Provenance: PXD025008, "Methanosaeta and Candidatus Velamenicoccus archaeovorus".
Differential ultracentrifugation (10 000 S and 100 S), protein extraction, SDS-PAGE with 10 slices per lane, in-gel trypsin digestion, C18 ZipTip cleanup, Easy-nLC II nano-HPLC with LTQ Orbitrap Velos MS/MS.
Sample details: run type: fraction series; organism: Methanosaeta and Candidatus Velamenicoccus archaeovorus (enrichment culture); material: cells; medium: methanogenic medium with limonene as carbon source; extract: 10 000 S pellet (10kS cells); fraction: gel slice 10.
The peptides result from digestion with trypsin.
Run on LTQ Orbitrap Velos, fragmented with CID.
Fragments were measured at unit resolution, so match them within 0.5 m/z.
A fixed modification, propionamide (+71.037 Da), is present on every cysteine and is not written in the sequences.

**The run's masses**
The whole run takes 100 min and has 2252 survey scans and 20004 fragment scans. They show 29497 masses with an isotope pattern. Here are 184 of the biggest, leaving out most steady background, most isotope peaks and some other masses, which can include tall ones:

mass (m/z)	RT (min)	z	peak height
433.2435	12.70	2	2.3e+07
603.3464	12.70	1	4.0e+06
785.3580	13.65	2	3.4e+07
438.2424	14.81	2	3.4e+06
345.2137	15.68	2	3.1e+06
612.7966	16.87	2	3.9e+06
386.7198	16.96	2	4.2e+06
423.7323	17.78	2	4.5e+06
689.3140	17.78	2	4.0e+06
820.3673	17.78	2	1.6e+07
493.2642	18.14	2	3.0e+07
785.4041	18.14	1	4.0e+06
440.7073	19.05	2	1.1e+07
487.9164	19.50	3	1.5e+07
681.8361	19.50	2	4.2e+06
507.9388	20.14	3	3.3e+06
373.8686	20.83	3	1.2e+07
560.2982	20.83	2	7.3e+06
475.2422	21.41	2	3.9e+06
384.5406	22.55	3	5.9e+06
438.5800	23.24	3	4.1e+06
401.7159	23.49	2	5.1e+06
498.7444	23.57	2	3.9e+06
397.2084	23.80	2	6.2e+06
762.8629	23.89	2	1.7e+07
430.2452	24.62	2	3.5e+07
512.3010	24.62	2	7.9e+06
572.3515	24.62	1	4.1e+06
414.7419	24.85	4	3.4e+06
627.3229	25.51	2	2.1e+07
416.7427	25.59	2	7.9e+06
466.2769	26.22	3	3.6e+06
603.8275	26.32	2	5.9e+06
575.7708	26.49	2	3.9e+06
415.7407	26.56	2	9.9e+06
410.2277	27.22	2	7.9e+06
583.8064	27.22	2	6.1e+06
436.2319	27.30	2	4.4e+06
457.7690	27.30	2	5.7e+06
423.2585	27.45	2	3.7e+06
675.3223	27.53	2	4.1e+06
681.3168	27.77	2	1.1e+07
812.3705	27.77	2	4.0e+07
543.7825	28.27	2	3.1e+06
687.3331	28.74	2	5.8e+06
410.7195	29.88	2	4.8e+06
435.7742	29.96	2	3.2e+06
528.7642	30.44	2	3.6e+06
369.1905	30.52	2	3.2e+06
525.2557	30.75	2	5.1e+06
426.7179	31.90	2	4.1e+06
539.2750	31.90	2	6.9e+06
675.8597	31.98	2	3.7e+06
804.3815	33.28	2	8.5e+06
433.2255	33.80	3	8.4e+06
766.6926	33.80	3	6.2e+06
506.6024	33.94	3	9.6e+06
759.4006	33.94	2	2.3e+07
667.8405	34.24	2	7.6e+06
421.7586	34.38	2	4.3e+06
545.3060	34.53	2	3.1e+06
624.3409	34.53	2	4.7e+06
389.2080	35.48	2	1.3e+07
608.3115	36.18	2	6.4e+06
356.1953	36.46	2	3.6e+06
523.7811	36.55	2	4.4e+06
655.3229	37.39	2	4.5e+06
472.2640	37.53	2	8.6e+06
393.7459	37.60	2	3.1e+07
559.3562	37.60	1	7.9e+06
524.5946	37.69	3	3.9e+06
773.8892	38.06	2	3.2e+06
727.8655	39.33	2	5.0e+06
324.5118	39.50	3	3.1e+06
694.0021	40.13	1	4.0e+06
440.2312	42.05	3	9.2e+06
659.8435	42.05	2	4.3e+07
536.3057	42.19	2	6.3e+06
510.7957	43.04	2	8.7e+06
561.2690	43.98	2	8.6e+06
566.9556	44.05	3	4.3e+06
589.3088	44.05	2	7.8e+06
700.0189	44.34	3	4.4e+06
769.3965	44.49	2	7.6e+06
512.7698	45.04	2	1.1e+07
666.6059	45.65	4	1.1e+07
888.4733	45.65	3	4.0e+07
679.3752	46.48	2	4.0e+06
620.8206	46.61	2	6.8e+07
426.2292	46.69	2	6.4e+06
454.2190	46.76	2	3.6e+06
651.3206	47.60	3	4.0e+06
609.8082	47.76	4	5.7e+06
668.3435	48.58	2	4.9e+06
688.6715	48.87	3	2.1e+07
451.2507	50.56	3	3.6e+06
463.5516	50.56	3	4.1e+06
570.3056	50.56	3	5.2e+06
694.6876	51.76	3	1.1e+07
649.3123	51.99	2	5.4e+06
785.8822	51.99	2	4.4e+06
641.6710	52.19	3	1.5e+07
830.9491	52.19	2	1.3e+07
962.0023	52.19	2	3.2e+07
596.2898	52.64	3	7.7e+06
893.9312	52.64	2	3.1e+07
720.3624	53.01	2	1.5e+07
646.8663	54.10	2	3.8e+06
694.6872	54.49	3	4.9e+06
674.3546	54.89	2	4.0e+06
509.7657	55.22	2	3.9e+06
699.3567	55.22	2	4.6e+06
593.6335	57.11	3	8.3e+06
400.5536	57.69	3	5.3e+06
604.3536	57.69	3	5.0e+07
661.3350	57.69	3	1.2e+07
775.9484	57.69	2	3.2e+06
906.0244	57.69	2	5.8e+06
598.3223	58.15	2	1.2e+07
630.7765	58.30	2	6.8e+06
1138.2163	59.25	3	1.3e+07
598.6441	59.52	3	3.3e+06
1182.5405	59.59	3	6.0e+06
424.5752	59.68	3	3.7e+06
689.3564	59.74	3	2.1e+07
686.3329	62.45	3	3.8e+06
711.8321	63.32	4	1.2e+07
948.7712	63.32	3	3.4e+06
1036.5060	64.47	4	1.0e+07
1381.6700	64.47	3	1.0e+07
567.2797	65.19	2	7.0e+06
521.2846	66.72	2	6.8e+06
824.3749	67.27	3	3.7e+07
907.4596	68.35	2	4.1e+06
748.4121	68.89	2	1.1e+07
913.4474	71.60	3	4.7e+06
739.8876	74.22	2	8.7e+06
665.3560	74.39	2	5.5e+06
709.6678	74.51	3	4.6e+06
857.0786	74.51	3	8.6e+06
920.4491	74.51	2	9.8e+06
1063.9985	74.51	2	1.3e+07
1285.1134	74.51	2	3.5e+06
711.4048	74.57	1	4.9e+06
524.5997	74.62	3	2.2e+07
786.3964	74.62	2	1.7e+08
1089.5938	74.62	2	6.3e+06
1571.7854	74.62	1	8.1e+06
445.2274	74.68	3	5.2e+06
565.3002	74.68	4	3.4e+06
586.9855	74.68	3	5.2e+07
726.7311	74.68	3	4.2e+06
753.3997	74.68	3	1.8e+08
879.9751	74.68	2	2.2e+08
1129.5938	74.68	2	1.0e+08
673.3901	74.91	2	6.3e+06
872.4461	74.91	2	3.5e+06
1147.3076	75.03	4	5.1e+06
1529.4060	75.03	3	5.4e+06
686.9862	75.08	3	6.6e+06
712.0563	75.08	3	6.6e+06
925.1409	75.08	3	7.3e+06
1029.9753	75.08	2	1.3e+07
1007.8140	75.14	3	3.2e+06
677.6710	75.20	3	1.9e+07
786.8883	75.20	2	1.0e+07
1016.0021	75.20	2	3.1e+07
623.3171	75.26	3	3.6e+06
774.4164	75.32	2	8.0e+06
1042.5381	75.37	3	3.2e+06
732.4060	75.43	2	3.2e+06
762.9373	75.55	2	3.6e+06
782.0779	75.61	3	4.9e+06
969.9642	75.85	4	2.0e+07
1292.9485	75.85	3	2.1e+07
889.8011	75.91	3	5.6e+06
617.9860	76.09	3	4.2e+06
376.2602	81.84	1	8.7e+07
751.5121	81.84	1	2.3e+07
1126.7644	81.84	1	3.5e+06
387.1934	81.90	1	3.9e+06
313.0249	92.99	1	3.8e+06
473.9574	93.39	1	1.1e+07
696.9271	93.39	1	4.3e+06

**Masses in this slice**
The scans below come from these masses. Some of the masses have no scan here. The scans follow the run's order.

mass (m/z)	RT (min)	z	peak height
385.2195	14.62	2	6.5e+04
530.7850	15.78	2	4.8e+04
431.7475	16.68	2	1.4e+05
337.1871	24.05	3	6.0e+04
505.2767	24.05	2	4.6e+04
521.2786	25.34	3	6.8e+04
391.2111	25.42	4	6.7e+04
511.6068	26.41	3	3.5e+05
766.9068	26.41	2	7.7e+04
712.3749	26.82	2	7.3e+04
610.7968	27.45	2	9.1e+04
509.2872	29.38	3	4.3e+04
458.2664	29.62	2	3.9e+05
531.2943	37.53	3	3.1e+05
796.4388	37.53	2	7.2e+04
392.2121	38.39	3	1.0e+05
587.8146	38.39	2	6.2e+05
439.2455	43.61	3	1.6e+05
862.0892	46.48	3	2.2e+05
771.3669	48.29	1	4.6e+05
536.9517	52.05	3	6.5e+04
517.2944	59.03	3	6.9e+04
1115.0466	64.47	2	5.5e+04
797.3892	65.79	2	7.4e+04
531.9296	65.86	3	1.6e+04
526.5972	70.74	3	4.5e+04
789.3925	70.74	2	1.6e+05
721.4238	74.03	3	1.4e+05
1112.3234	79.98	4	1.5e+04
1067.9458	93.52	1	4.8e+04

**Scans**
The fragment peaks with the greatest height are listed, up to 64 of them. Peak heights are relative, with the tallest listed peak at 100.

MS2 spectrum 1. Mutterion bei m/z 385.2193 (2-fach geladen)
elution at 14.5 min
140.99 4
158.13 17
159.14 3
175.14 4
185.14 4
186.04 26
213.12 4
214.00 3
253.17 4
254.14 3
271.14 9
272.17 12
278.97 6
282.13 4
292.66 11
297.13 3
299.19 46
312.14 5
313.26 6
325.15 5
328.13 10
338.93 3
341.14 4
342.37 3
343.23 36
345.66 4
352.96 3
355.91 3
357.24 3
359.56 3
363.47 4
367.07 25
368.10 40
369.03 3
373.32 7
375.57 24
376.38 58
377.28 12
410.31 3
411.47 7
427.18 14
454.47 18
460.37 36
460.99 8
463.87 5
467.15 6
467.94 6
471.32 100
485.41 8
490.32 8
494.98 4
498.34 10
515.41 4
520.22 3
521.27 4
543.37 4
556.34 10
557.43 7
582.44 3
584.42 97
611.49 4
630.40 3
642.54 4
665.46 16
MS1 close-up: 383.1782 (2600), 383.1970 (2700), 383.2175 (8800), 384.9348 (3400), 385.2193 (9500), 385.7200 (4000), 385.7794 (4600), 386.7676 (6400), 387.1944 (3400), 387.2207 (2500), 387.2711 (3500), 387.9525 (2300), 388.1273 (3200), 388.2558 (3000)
Explained peaks: y1 +R 175.14; y2 +P 272.17; y3 +A 343.23; y4 +Q 471.32; y5 +L 584.42; y5^2 292.66; y6^2 +A 328.13; b2 +NA 186.04; b3 +L 299.19; b4 +Q 427.18; b5 +A 498.34; b3-17 282.13; b4-17 410.31; a3 271.14; a2 or y1-17 158.13; prec-18^2 376.38
Peptide matches:
#1 NALQAPR [99%]

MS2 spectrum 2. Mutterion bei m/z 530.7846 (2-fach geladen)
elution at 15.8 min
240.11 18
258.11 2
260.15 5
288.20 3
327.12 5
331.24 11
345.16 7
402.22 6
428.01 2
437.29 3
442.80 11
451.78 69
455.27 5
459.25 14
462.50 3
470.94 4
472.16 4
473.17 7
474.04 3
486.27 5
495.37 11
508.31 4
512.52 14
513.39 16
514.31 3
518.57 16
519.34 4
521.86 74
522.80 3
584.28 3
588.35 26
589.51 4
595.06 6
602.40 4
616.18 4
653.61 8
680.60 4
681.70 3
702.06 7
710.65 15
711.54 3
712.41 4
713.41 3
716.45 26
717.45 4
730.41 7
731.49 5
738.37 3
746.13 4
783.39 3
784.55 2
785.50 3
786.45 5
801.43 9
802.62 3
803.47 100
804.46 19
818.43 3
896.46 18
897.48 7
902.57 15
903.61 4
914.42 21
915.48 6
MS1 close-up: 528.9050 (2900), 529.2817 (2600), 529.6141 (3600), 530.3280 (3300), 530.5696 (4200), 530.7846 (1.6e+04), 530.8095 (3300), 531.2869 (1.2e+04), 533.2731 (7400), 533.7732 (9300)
Explained peaks: y2 +LK 260.15; y3 +A 331.24; y4 +Q 459.25; y5 +E 588.35; y6 +Q 716.45; y7 +S 803.47; y8 +V 902.57; y8^2 451.78; y9^2 +S 495.37; b3 +ASV 258.11; b4 +S 345.16; b5 +Q 473.17; b6 +E 602.40; b7 +Q 730.41; b8 +A 801.43; b9 +L 914.42; y7-18 785.50; y7-17 786.45; y8-18^2 442.80; b3-18 240.11; b4-18 327.12; b5-18 455.27; b6-18 584.28; b7-18 712.41; b8-18 783.39; b9-18 896.46; prec-18^2 521.86; b5+i 474.04; y5+i 589.51; y6+i 717.45; b8+i 802.62; y7+i 804.46; y8+i 903.61; b9+i 915.48
Peptide matches:
#1 ASVSQEQALK [99%]

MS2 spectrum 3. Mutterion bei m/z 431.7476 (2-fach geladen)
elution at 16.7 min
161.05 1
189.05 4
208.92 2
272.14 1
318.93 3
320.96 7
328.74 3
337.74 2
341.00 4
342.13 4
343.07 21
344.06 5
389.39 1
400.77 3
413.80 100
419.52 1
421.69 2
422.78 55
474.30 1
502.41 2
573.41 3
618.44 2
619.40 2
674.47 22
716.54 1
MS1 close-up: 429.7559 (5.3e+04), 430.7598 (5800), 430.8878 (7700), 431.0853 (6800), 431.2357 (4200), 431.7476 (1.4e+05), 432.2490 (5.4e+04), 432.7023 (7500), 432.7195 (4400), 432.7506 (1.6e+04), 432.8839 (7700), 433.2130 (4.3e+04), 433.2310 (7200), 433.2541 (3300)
Explained peaks: y5 573.41; y6 +T 674.47; b2 +ST 189.05; b5 +TAI 474.30; y6-18^2 328.74; b3-18 272.14; b4-18 343.07; prec-18^2 422.78
Peptide matches:
#1 STTAIIEK [99%]

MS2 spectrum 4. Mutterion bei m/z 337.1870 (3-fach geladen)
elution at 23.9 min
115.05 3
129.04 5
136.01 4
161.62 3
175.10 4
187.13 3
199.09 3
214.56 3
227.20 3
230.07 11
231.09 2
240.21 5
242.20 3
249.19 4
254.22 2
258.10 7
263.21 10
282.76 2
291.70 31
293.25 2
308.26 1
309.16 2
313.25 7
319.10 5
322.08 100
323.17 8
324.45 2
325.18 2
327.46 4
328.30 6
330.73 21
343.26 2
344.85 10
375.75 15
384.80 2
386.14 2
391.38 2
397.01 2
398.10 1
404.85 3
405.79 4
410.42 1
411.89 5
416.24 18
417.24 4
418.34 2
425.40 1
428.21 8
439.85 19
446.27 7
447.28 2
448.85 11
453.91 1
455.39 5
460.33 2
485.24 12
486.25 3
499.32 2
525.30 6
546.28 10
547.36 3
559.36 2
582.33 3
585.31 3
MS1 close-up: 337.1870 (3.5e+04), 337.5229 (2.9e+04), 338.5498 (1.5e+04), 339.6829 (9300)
Explained peaks: y1 +R 175.10; y2 +F 322.08; y3 +Y 485.24; y4 +P 582.33; y4^2 291.70; y6^2 +GE 384.80; y7^2 +K 448.85; b2 +LK 242.20; b4 +GE 428.21; b5 +P 525.30; b5^2 263.21; b6^2 +Y 344.85; y6-18^2 375.75; y7-18^2 439.85; Imm-Y 136.01; y3+i 486.25
Peptide matches:
#1 LKGEPYFR [99%]

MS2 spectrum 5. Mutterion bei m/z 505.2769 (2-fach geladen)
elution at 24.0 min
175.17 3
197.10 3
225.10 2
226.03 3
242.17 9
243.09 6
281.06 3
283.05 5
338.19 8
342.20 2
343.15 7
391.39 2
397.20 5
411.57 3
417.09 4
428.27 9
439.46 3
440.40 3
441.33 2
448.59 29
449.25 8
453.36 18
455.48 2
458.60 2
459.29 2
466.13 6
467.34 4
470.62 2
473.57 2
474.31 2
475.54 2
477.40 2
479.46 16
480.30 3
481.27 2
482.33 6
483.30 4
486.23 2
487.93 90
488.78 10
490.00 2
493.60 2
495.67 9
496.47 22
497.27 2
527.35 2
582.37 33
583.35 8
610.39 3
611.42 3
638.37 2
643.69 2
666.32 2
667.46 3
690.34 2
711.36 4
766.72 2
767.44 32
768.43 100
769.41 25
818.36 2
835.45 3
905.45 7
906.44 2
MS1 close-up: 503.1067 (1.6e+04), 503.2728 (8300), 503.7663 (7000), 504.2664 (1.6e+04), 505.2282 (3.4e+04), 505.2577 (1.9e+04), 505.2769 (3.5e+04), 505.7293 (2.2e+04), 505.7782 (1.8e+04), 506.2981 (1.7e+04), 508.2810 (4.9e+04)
Same neutral mass as scan 4, at another charge and at about the same time. The peaks in common include scan 4's b2, b4, y1, y4 and y7^2.
Explained peaks: y1 +R 175.17; y4 +PYF 582.37; y5 +E 711.36; y6 +G 768.43; y7^2 +K 448.59; b2 +LK 242.17; b4 +GE 428.27; b7 +PYF 835.45; b7-17 818.36; prec-18^2 496.47; y4+i 583.35; y6+i 769.41
Peptide matches:
#1 LKGEPYFR [99%]

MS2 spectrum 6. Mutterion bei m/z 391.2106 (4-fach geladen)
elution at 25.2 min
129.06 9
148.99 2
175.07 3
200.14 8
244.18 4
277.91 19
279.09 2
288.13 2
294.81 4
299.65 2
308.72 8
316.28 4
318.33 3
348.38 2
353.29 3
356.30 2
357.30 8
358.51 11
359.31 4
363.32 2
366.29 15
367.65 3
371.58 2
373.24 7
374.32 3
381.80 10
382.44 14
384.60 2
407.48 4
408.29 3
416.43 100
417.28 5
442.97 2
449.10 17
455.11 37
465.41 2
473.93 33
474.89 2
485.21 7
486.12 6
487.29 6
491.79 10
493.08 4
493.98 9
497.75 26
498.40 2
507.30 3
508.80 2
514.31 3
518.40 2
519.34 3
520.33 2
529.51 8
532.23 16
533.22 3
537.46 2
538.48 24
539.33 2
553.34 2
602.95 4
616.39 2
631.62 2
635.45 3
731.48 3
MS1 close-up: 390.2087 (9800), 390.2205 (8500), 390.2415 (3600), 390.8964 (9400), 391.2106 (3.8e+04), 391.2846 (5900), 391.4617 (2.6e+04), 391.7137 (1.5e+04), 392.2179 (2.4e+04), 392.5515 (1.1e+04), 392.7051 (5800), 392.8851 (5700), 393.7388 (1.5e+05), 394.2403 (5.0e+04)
Explained peaks: y4 507.30; y5 +K 635.45; y7^2 +PV 416.43; y7^3 277.91; y8^2 +D 473.93; y9^2 +E 538.48; y10^2 +E 602.95; y12^3 +TG 455.11; y13^3 +K 497.75; b2 +AK 200.14; b6 616.39; b7 +D 731.48; b7^2 366.29; y1-18 129.06
Peptide matches:
#1 AKTGEEDPVKVFNK [99%]

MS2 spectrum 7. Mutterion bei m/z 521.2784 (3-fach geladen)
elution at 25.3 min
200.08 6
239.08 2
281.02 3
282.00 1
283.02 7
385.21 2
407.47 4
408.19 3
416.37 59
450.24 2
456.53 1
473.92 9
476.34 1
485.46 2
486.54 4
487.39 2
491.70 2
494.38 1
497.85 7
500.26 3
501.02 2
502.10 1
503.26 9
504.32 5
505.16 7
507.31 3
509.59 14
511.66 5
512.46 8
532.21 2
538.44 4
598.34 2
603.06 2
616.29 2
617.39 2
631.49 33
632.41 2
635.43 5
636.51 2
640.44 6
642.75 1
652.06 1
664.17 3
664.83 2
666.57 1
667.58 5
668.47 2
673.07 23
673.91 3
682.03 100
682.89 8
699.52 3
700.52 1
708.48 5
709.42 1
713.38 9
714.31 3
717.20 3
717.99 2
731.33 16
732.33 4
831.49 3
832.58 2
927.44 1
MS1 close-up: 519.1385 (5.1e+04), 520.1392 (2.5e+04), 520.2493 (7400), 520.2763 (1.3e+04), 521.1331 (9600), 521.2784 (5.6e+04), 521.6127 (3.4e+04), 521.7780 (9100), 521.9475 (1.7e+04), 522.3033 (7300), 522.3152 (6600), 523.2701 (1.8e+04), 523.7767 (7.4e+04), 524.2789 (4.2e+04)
The same neutral mass as scan 6, at another charge and at about the same time. Shared peaks include that scan's b2, b7, y4, y5, y7^2, y8^2, y9^2 and y10^2.
Explained peaks: y3 +FNK 408.19; y4 +V 507.31; y5 +K 635.43; y7 +PV 831.49; y7^2 416.37; y8^2 +D 473.92; y9^2 +E 538.44; y10^2 +E 603.06; y11^2 +G 631.49; y12^2 +T 682.03; b2 +AK 200.08; b7 731.33; b13^2 708.48; y12-18^2 673.07; b6-18 598.34; b7-18 713.38; y5+i 636.51; b7+i 732.33; y7+i 832.58
Peptide matches:
#1 AKTGEEDPVKVFNK [99%]

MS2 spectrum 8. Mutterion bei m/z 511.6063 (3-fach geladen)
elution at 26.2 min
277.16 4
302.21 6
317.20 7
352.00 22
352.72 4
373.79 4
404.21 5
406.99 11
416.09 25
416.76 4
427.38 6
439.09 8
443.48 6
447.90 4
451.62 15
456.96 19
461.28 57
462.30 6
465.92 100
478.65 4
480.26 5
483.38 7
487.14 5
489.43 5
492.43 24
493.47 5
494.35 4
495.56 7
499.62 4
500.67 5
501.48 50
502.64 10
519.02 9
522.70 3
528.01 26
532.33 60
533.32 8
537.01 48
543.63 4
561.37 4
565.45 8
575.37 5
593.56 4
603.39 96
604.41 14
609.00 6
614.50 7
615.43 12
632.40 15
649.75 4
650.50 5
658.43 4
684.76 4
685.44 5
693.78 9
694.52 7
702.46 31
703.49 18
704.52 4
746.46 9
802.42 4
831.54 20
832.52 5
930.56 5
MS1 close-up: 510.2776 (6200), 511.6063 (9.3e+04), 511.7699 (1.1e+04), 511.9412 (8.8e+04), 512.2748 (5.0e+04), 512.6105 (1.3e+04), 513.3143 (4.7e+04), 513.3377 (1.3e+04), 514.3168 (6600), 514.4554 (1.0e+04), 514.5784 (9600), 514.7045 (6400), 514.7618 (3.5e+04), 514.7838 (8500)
Explained peaks: y4 404.21; y5 +G 461.28; y6 +A 532.33; y7 +A 603.39; y8 +V 702.46; y8^2 352.00; y10^2 +AQ 451.62; y13^2 +PFA 609.00; b5 561.37; b6 +A 632.40; b8 +AQ 831.54; b9 +V 930.56; b9^2 465.92; b10^2 +A 501.48; b11^2 +A 537.01; b12^2 +G 565.45; b14^2 +DA 658.43; b6-17 615.43; b9-18^2 456.96; b10-18^2 492.43; b11-18^2 528.01; y9^2 or b8^2 416.09; b15^2 or y15-18^2 693.78; y5+i 462.30; y6+i 533.32; y7+i 604.41; b8+i 832.52
Peptide matches:
#1 KSTPFAAQVAAGDAAK [99%]

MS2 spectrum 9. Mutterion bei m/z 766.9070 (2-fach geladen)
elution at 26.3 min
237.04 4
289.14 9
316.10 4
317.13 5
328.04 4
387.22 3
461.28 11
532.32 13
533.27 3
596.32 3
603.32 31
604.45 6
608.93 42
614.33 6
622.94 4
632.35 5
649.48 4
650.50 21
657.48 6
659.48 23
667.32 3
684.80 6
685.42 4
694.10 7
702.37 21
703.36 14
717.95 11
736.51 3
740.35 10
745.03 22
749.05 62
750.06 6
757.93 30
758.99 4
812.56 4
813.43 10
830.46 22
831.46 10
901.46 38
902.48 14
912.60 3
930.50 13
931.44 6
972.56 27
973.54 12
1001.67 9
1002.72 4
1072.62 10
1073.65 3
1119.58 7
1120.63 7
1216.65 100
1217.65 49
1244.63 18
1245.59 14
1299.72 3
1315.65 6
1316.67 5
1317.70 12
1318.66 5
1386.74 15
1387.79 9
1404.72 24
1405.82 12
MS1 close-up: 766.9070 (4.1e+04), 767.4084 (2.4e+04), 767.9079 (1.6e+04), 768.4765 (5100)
Same neutral mass as scan 8, in a different charge state and at about the same time. The peaks in common include scan 8's b6, b8, b9, y5, y6, y7, y8 and y13^2.
Explained peaks: y5 461.28; y6 +A 532.32; y7 +A 603.32; y8 +V 702.37; y9 +Q 830.46; y10 +A 901.46; y11 +A 972.56; y12 +F 1119.58; y13 +P 1216.65; y13^2 608.93; y14 +T 1317.70; y14^2 659.48; y15 +S 1404.72; b3 +KST 317.13; b6 +PFA 632.35; b7 +A 703.36; b8 +Q 831.46; b9 +V 930.50; b10 +A 1001.67; b11 +A 1072.62; b13 +GD 1244.63; b14 +A 1315.65; b15 +A 1386.74; y4-17 387.22; y9-18 812.56; y14-18 1299.72; y14-18^2 650.50; b6-18 614.33; b9-18 912.60; y3 or a3 289.14; b8-18 or y9-17 813.43; prec-18^2 757.93; y10+i 902.48; b9+i 931.44; y11+i 973.54; b10+i 1002.72; b11+i 1073.65; y13+i 1217.65; b13+i 1245.59; b14+i 1316.67; y14+i 1318.66; b15+i 1387.79; y15+i 1405.82
Peptide matches:
#1 KSTPFAAQVAAGDAAK [99%]

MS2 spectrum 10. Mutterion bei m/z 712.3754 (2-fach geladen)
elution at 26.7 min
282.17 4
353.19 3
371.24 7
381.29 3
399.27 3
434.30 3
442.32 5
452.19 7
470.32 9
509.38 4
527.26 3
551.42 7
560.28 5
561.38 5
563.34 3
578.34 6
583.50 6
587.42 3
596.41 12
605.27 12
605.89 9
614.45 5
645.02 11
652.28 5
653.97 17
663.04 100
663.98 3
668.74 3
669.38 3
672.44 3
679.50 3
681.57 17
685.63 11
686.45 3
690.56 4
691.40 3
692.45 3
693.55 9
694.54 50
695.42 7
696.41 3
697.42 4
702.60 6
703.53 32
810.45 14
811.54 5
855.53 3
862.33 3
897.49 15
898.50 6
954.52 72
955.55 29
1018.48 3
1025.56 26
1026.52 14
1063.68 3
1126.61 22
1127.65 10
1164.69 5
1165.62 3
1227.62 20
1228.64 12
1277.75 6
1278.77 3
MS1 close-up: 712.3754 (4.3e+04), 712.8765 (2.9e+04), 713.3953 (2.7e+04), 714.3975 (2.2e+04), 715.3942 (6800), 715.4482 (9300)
Explained peaks: y4 551.42; y5 +T 652.28; y7 +TG 810.45; y8 +S 897.49; y9 +G 954.52; y10 +A 1025.56; y11 +T 1126.61; y12 +T 1227.62; y13^2 +P 663.04; b4 399.27; b5 +A 470.32; b6 +G 527.26; b12 1164.69; b13 +I 1277.75; y6-17 692.45; y13-18^2 653.97; b4-18 381.29; b5-18 452.19; b6-18 509.38; b7-18 596.41; b8-18 697.42; b10-18 855.53; b11-18 1018.48; a5 442.32; prec-18^2 703.53; y7+i 811.54; y8+i 898.50; y9+i 955.55; y10+i 1026.52; y11+i 1127.65; b12+i 1165.62; y12+i 1228.64; b13+i 1278.77
Peptide matches:
#1 VPTTAGSTGTYQIK [99%]

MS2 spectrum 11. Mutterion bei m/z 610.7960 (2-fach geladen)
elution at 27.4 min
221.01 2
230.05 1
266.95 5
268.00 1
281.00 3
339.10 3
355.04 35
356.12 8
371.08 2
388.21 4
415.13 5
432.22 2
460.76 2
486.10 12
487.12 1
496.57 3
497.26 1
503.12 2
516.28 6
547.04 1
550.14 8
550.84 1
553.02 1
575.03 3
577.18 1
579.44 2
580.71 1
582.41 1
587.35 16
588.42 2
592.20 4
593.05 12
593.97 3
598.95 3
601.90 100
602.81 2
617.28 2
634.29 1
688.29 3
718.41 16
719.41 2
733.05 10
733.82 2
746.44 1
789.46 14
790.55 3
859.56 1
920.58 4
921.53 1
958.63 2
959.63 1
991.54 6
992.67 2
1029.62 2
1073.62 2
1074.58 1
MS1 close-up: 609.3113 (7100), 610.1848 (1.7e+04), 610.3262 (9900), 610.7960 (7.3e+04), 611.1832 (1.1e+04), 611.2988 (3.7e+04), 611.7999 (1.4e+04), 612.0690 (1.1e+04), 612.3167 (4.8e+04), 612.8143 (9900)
Explained peaks: y3 +NVR 388.21; y4 +Q 516.28; y5 +A 587.35; y6 +M 718.41; y7 +A 789.46; y8 +M 920.58; y9 +A 991.54; b6 634.29; b4-17 415.13; b5-17 486.10; b7-17 688.29; b10-17 1029.62; prec-18^2 601.90; b5-17+i 487.12; y5+i 588.42; y6+i 719.41; y7+i 790.55; y8+i 921.53; y9+i 992.67
Peptide matches:
#1 QTAMAMAQNVR [99%]

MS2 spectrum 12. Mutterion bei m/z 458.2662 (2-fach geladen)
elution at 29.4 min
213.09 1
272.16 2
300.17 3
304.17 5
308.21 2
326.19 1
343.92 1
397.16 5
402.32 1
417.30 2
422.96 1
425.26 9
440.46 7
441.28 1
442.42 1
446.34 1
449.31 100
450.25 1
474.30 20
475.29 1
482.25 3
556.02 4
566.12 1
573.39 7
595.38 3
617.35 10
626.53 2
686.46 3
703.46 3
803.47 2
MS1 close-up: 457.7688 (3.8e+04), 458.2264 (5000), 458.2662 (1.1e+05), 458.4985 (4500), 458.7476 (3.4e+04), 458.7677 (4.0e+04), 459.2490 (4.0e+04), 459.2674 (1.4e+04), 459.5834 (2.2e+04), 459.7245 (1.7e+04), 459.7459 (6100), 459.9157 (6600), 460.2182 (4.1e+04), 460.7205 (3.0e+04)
Explained peaks: y2 +ER 304.17; y3 +L 417.30; y4 +G 474.30; y5 +V 573.39; y6 +I 686.46; b4-17 425.26; b5-17 482.25; b6-17 595.38; prec-18^2 449.31; y4+i 475.29
Peptide matches:
#1 QTIVGLER [95%]

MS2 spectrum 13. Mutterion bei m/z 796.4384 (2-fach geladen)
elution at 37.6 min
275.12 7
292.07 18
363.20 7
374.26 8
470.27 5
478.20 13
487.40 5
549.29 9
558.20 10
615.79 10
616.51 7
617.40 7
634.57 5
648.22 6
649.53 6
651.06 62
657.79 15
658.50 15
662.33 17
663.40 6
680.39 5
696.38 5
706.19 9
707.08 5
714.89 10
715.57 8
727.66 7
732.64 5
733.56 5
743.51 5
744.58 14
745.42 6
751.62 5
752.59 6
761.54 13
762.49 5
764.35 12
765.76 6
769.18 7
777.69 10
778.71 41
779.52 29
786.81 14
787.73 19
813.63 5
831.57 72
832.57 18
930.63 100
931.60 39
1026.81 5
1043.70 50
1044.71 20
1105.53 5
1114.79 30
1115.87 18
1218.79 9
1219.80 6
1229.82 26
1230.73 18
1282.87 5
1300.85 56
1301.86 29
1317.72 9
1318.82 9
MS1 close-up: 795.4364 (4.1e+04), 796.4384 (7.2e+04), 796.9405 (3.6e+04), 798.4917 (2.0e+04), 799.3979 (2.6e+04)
Explained peaks: y3 +VKK 374.26; y4 +I 487.40; y5 +E 616.51; y6 +Q 744.58; y7 +S 831.57; y8 +V 930.63; y9 +I 1043.70; y10 +A 1114.79; y10^2 558.20; y11 +D 1229.82; y12 +A 1300.85; y12^2 651.06; b2 +YQ 292.07; b3 +A 363.20; b4 +D 478.20; b5 +A 549.29; b6 +I 662.33; b7 +V 761.54; b10 +SQE 1105.53; b11 +I 1218.79; b12 +V 1317.72; y7-18 813.63; y12-18 1282.87; y13-18^2 706.19; b2-17 275.12; b7-18 743.51; prec-18^2 787.73; b6+i 663.40; y6+i 745.42; b7+i 762.49; y7+i 832.57; y8+i 931.60; y9+i 1044.71; y10+i 1115.87; b11+i 1219.80; y11+i 1230.73; y12+i 1301.86; b12+i 1318.82
Peptide matches:
#1 YQADAIVSQEIVKK [99%]

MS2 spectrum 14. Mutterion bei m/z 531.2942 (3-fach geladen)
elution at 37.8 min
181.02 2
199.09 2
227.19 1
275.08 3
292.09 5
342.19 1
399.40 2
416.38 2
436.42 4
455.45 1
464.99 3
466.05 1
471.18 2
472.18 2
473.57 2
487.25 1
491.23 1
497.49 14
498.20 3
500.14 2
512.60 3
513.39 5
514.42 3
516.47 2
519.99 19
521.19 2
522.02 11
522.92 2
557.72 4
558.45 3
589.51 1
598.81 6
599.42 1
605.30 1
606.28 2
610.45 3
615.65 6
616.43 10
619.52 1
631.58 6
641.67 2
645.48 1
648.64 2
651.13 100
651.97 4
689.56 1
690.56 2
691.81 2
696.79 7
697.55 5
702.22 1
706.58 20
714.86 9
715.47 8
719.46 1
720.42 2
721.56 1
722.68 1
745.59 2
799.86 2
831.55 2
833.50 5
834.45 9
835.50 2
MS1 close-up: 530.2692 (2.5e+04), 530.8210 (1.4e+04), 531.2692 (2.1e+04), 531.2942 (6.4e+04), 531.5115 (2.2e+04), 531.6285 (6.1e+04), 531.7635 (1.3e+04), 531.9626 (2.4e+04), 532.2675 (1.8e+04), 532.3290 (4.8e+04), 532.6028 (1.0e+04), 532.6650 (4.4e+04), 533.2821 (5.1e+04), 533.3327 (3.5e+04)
The same neutral mass as scan 13, in a different charge state and at about the same time. Recurring here: scan 13's b2, y5, y10^2 and y12^2.
Explained peaks: y5 616.43; y9^2 522.02; y10^2 +A 557.72; y12^2 +AD 651.13; b2 +YQ 292.09
Peptide matches:
#1 YQADAIVSQEIVKK [99%]

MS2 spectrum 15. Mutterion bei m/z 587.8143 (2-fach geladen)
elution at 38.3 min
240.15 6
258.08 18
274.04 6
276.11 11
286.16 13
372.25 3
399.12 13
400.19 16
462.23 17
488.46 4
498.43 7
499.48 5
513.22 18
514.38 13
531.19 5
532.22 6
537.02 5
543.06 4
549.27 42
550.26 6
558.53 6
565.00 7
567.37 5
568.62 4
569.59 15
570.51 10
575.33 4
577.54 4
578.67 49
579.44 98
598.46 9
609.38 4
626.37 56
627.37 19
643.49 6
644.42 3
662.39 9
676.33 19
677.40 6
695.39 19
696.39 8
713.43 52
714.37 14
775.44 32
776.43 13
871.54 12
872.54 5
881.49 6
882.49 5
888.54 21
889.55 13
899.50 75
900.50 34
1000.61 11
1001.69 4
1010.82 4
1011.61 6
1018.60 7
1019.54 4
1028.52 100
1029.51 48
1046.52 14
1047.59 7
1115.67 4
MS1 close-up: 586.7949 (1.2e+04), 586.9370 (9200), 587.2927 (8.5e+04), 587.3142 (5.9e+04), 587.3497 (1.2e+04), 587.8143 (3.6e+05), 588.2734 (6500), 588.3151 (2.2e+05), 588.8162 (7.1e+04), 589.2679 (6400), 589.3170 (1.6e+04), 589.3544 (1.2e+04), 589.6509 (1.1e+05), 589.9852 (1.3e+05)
Explained peaks: y2 +EK 276.11; y3 +W 462.23; y4 +S 549.27; y5 +L 662.39; y6 +L 775.44; y8 +NE 1018.60; b3 +RNE 400.19; b4 +L 513.22; b5 +L 626.37; b6 +S 713.43; b7 +W 899.50; b8 +E 1028.52; y2-18 258.08; y4-18 531.19; y4-17 532.22; b5-17 609.38; b6-18 695.39; b7-18 881.49; b8-17 1011.61; a3 372.25; y8-18 or a8 1000.61; prec-18^2 578.67; y4+i 550.26; b5+i 627.37; b6+i 714.37; y6+i 776.43; b7+i 900.50; y8+i 1019.54; b8+i 1029.51
Peptide matches:
#1 RNELLSWEK [95%]

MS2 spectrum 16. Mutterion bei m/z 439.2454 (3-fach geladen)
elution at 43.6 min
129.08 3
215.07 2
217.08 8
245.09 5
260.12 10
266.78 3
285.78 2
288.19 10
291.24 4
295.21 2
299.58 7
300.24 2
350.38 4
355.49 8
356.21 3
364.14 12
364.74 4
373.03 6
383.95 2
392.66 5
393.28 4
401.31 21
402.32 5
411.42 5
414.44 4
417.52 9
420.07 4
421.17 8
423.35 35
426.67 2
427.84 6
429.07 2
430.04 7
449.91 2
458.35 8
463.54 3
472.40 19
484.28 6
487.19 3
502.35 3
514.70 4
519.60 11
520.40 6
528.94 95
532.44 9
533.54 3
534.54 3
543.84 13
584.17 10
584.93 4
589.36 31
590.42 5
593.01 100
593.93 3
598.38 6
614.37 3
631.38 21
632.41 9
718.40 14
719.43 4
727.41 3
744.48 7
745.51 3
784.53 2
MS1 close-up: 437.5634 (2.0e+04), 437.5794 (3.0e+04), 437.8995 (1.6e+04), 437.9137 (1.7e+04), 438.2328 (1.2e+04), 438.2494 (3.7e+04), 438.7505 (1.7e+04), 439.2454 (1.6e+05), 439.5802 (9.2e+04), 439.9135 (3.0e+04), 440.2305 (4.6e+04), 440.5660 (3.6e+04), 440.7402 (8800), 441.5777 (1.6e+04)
Explained peaks: y2 +LR 288.19; y3 +L 401.31; y4 +M 532.44; y5 +G 589.36; y5^2 295.21; y6 +E 718.40; y8^2 +PQ 472.40; y9^2 +L 528.94; y10^2 +K 593.01; b2 +MK 260.12; b5 +LPQ 598.38; b6 +E 727.41; b6^2 364.14; b7 +G 784.53; y3+i 402.32; y4+i 533.54; y5+i 590.42; y6+i 719.43
Peptide matches:
#1 MKLPQEGMLLR [99%]

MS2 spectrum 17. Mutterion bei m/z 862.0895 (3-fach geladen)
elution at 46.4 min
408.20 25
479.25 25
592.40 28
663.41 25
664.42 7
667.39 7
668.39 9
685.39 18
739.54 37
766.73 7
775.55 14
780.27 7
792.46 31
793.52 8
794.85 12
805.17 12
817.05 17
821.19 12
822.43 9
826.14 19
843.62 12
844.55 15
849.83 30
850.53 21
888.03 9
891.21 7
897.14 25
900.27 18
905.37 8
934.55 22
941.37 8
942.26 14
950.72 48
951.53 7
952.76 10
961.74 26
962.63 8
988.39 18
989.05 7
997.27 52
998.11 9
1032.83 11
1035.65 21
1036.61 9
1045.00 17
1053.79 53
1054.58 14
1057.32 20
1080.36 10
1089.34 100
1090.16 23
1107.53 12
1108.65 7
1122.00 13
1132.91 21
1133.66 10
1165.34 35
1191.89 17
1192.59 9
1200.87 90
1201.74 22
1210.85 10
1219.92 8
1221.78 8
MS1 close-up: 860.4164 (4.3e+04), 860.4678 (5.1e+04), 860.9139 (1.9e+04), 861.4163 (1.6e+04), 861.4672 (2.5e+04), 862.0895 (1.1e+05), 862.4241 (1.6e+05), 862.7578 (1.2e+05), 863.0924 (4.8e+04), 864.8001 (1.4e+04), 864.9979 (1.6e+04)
Explained peaks: y3 +SCK 408.20; y4 +A 479.25; y5 +I 592.40; y6 +A 663.41; y7 +E 792.46; y9 +AA 934.55; y10 +T 1035.65; y12 +GE 1221.78; y14^2 +KQ 739.54; y15^2 +Y 821.19; y17^2 +TG 900.27; y18^2 +T 950.72; y20^2 +NV 1057.32; y22^2 +SE 1165.34; y23^2 +A 1200.87; b7 685.39; b11 1107.53; b15^2 775.55; b16^2 +T 826.14; b18^2 +AA 897.14; b19^2 +E 961.74; b20^2 +A 997.27; b21^2 +I 1053.79; b22^2 +A 1089.34; b23^2 +S 1132.91; b24^2 +C 1219.92; y17-18^2 891.21; b7-17 668.39; b16-18^2 817.05; b18-18^2 888.03; y6+i 664.42; y7+i 793.52; y10+i 1036.61; b11+i 1108.65
Peptide matches:
#1 AIASENVTTGYKQGETAAEAIASCK [99%]

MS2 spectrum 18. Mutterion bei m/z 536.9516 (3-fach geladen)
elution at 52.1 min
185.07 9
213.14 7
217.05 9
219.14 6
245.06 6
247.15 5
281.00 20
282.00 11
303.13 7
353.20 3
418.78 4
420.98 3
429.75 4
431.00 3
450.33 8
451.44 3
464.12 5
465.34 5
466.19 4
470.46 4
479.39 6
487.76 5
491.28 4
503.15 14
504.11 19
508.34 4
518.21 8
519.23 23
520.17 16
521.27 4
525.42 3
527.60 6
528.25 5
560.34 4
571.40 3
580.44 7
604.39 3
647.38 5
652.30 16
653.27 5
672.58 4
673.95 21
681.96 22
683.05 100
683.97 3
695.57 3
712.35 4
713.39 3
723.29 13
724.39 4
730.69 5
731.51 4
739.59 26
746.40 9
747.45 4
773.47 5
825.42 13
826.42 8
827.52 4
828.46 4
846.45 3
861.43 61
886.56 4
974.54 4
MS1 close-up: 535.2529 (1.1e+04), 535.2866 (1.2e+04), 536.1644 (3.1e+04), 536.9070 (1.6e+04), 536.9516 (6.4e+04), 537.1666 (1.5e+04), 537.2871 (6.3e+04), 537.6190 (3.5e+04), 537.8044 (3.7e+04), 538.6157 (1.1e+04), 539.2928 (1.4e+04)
Explained peaks: y3 +GAR 303.13; y4 +F 450.33; y6 +DS 652.30; y7 +A 723.29; y8^2 +I 418.78; y12^2 647.38; y13^2 +A 683.05; y14^2 +L 739.59; b2 +ML 245.06; b7 773.47; b8 +I 886.56; b9^2 +A 479.39; b11^2 +DS 580.44; y5-18 519.23; a2 217.05; y4+i 451.44; y6+i 653.27; y7+i 724.39
Peptide matches:
#1 MLADKITIADSFGAR [99%]

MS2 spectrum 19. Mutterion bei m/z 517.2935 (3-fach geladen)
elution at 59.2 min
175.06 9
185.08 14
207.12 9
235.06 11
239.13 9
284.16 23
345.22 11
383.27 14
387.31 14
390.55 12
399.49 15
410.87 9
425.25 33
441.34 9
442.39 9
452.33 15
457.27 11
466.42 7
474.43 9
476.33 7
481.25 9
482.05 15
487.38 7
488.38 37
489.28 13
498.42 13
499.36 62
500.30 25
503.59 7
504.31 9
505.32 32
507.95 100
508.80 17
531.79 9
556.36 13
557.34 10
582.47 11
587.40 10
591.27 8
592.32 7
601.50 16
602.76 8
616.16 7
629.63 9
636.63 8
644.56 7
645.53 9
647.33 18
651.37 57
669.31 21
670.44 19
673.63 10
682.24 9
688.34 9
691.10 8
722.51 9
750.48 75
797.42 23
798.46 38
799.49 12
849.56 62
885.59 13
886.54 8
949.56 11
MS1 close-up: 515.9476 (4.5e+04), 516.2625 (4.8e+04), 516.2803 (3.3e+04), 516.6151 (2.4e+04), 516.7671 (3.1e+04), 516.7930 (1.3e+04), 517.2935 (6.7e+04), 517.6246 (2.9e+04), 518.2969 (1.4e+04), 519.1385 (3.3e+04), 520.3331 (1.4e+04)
Explained peaks: y1 +R 175.06; y3 +IV 387.31; y4 +T 488.38; y5 +I 601.50; y8^2 +SSQ 452.33; y12^2 645.53; b6 647.33; b9 +SSQ 949.56; b10^2 +I 531.79; b11^2 +T 582.47; b13^2 +IV 688.34; b9-18^2 466.42; y4+i 489.28
Peptide matches:
#1 IFTDGLSSQITIVR [90%]

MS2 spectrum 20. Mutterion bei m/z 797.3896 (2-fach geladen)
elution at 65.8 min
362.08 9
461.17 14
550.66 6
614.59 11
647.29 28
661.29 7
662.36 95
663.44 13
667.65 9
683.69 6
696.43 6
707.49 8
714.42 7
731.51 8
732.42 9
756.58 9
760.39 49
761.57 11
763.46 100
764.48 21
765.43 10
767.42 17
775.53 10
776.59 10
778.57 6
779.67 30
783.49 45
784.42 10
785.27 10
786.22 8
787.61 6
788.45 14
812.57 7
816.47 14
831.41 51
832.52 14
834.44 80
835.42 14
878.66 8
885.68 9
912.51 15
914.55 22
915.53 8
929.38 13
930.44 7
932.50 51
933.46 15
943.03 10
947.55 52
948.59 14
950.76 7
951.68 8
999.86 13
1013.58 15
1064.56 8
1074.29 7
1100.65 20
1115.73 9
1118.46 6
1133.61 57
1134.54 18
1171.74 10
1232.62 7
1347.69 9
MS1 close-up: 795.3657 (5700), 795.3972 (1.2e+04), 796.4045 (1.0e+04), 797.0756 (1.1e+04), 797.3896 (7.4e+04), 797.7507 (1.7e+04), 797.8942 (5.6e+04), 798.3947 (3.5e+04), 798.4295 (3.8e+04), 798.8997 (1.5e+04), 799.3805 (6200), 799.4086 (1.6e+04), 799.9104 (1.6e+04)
Explained peaks: y6 662.36; y7 +T 763.46; y8 +A 834.44; y9 +L 947.55; y10 +W 1133.61; y11 +V 1232.62; y12 +D 1347.69; b3 +M(ox)VD 362.08; b4 +V 461.17; b5 +W 647.29; b6 +L 760.39; b7 +A 831.41; b8 +T 932.50; y8-18 816.47; b8-18 914.55; a6 732.42; prec-18^2 788.45; y6+i 663.44; b6+i 761.57; y7+i 764.48; b7+i 832.52; y8+i 835.42; b8-18+i 915.53; b8+i 933.46; y9+i 948.59; y10+i 1134.54
Peptide matches:
#1 M(ox)VDVWLATPFEGGR [99%]

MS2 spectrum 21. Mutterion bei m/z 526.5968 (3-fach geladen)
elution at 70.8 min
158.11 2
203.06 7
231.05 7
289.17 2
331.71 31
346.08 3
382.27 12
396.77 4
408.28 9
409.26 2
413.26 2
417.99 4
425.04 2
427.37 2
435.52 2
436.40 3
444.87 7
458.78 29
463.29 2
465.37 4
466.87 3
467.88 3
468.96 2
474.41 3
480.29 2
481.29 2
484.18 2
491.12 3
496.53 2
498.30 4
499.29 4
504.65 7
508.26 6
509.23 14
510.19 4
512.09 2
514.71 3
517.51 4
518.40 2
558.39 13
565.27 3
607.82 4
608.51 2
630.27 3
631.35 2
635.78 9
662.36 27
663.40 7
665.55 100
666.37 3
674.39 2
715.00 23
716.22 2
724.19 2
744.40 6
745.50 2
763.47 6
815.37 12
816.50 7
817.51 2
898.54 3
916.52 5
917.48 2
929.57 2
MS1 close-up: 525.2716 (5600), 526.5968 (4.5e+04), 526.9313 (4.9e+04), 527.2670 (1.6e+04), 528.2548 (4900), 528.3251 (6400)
Against scan 20, the neutral mass is about 16.00 Da lighter. The peaks in common include scan 20's y6 and y7. Moved by the same mass: that scan's b3 to 346.08, b6 to 744.40, b7 to 815.37, b8 to 916.52.
Explained peaks: y5 565.27; y6 +P 662.36; y6^2 331.71; y7 +T 763.47; y7^2 382.27; y9^2 +LA 474.41; b2 +MV 231.05; b3 +D 346.08; b6 +VWL 744.40; b7 +A 815.37; b7^2 408.28; b8 +T 916.52; b8^2 458.78; y10-18^2 558.39; y13-18^2 715.00; a2 203.06; y6+i 663.40; b6+i 745.50; b7+i 816.50; b8+i 917.48
Peptide matches:
#1 MVDVWLATPFEGGR [99%]

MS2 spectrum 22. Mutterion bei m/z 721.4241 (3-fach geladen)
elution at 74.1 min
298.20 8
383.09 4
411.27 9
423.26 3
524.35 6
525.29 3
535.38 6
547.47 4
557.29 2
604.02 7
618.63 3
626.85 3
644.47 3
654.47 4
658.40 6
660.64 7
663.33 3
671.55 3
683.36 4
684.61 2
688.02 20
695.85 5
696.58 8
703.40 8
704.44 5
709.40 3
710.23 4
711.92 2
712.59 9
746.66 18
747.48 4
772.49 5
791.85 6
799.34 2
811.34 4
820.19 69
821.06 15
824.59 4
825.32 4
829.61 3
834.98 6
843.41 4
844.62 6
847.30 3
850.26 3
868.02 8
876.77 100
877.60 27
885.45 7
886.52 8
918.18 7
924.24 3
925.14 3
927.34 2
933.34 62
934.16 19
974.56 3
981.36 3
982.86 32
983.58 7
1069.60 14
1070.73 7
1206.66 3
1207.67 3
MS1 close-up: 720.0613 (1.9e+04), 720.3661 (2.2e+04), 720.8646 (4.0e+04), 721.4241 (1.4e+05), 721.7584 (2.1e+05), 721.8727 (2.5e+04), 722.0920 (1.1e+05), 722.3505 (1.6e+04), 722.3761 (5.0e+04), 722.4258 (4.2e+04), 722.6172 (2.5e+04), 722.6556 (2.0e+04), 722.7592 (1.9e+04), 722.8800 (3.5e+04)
Explained peaks: y9 1069.60; y9^2 535.38; y10 +H 1206.66; y10^2 604.02; y13^2 +TAI 746.66; y14^2 +F 820.19; y15^2 +I 876.77; y16^2 +I 933.34; y17^2 +V 982.86; y18^3 +P 688.02; b3 +TPV 298.20; b4 +I 411.27; b5 +I 524.35; b6 +F 671.55; b7 +T 772.49; b5+i 525.29; y9+i 1070.73; y10+i 1207.67
Peptide matches:
#1 TPVIIFTAIHPETIIQQIK [99%]

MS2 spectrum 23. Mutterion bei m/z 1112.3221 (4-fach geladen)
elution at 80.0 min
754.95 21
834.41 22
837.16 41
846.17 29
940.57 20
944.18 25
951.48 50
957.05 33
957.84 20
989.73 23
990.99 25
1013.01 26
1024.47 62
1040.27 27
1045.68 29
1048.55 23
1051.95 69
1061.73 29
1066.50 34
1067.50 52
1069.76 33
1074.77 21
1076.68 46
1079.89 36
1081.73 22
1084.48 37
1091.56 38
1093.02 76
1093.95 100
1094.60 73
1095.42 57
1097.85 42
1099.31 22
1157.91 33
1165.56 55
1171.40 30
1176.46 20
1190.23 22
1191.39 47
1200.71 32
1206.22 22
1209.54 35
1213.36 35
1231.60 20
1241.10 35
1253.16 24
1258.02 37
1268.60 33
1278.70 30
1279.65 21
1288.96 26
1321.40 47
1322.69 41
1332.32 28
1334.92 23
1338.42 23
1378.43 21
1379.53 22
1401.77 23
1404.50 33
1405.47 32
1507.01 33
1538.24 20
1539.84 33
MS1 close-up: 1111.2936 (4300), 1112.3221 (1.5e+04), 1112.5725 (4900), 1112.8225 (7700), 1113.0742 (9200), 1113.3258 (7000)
Explained peaks: -
Peptide matches: no confident match

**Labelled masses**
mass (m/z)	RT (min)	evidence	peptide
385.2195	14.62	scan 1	NALQAPR
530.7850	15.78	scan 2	ASVSQEQALK
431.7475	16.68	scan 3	STTAIIEK
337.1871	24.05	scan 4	LKGEPYFR
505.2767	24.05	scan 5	LKGEPYFR
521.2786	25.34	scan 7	AKTGEEDPVKVFNK
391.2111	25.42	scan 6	AKTGEEDPVKVFNK
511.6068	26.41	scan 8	KSTPFAAQVAAGDAAK
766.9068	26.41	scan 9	KSTPFAAQVAAGDAAK
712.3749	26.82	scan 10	VPTTAGSTGTYQIK
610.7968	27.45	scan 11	QTAMAMAQNVR
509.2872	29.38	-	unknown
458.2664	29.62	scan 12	QTIVGLER
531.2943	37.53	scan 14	YQADAIVSQEIVKK
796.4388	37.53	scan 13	YQADAIVSQEIVKK
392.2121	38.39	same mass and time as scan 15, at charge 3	RNELLSWEK
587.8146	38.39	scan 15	RNELLSWEK
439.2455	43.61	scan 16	MKLPQEGMLLR
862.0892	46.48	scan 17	AIASENVTTGYKQGETAAEAIASCK
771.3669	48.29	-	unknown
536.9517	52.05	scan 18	MLADKITIADSFGAR
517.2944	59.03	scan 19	IFTDGLSSQITIVR
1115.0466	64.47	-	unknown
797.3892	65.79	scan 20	M(ox)VDVWLATPFEGGR
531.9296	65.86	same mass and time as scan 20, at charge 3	M(ox)VDVWLATPFEGGR
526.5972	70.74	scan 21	MVDVWLATPFEGGR
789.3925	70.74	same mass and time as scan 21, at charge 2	MVDVWLATPFEGGR
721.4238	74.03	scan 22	TPVIIFTAIHPETIIQQIK
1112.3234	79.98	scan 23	unknown
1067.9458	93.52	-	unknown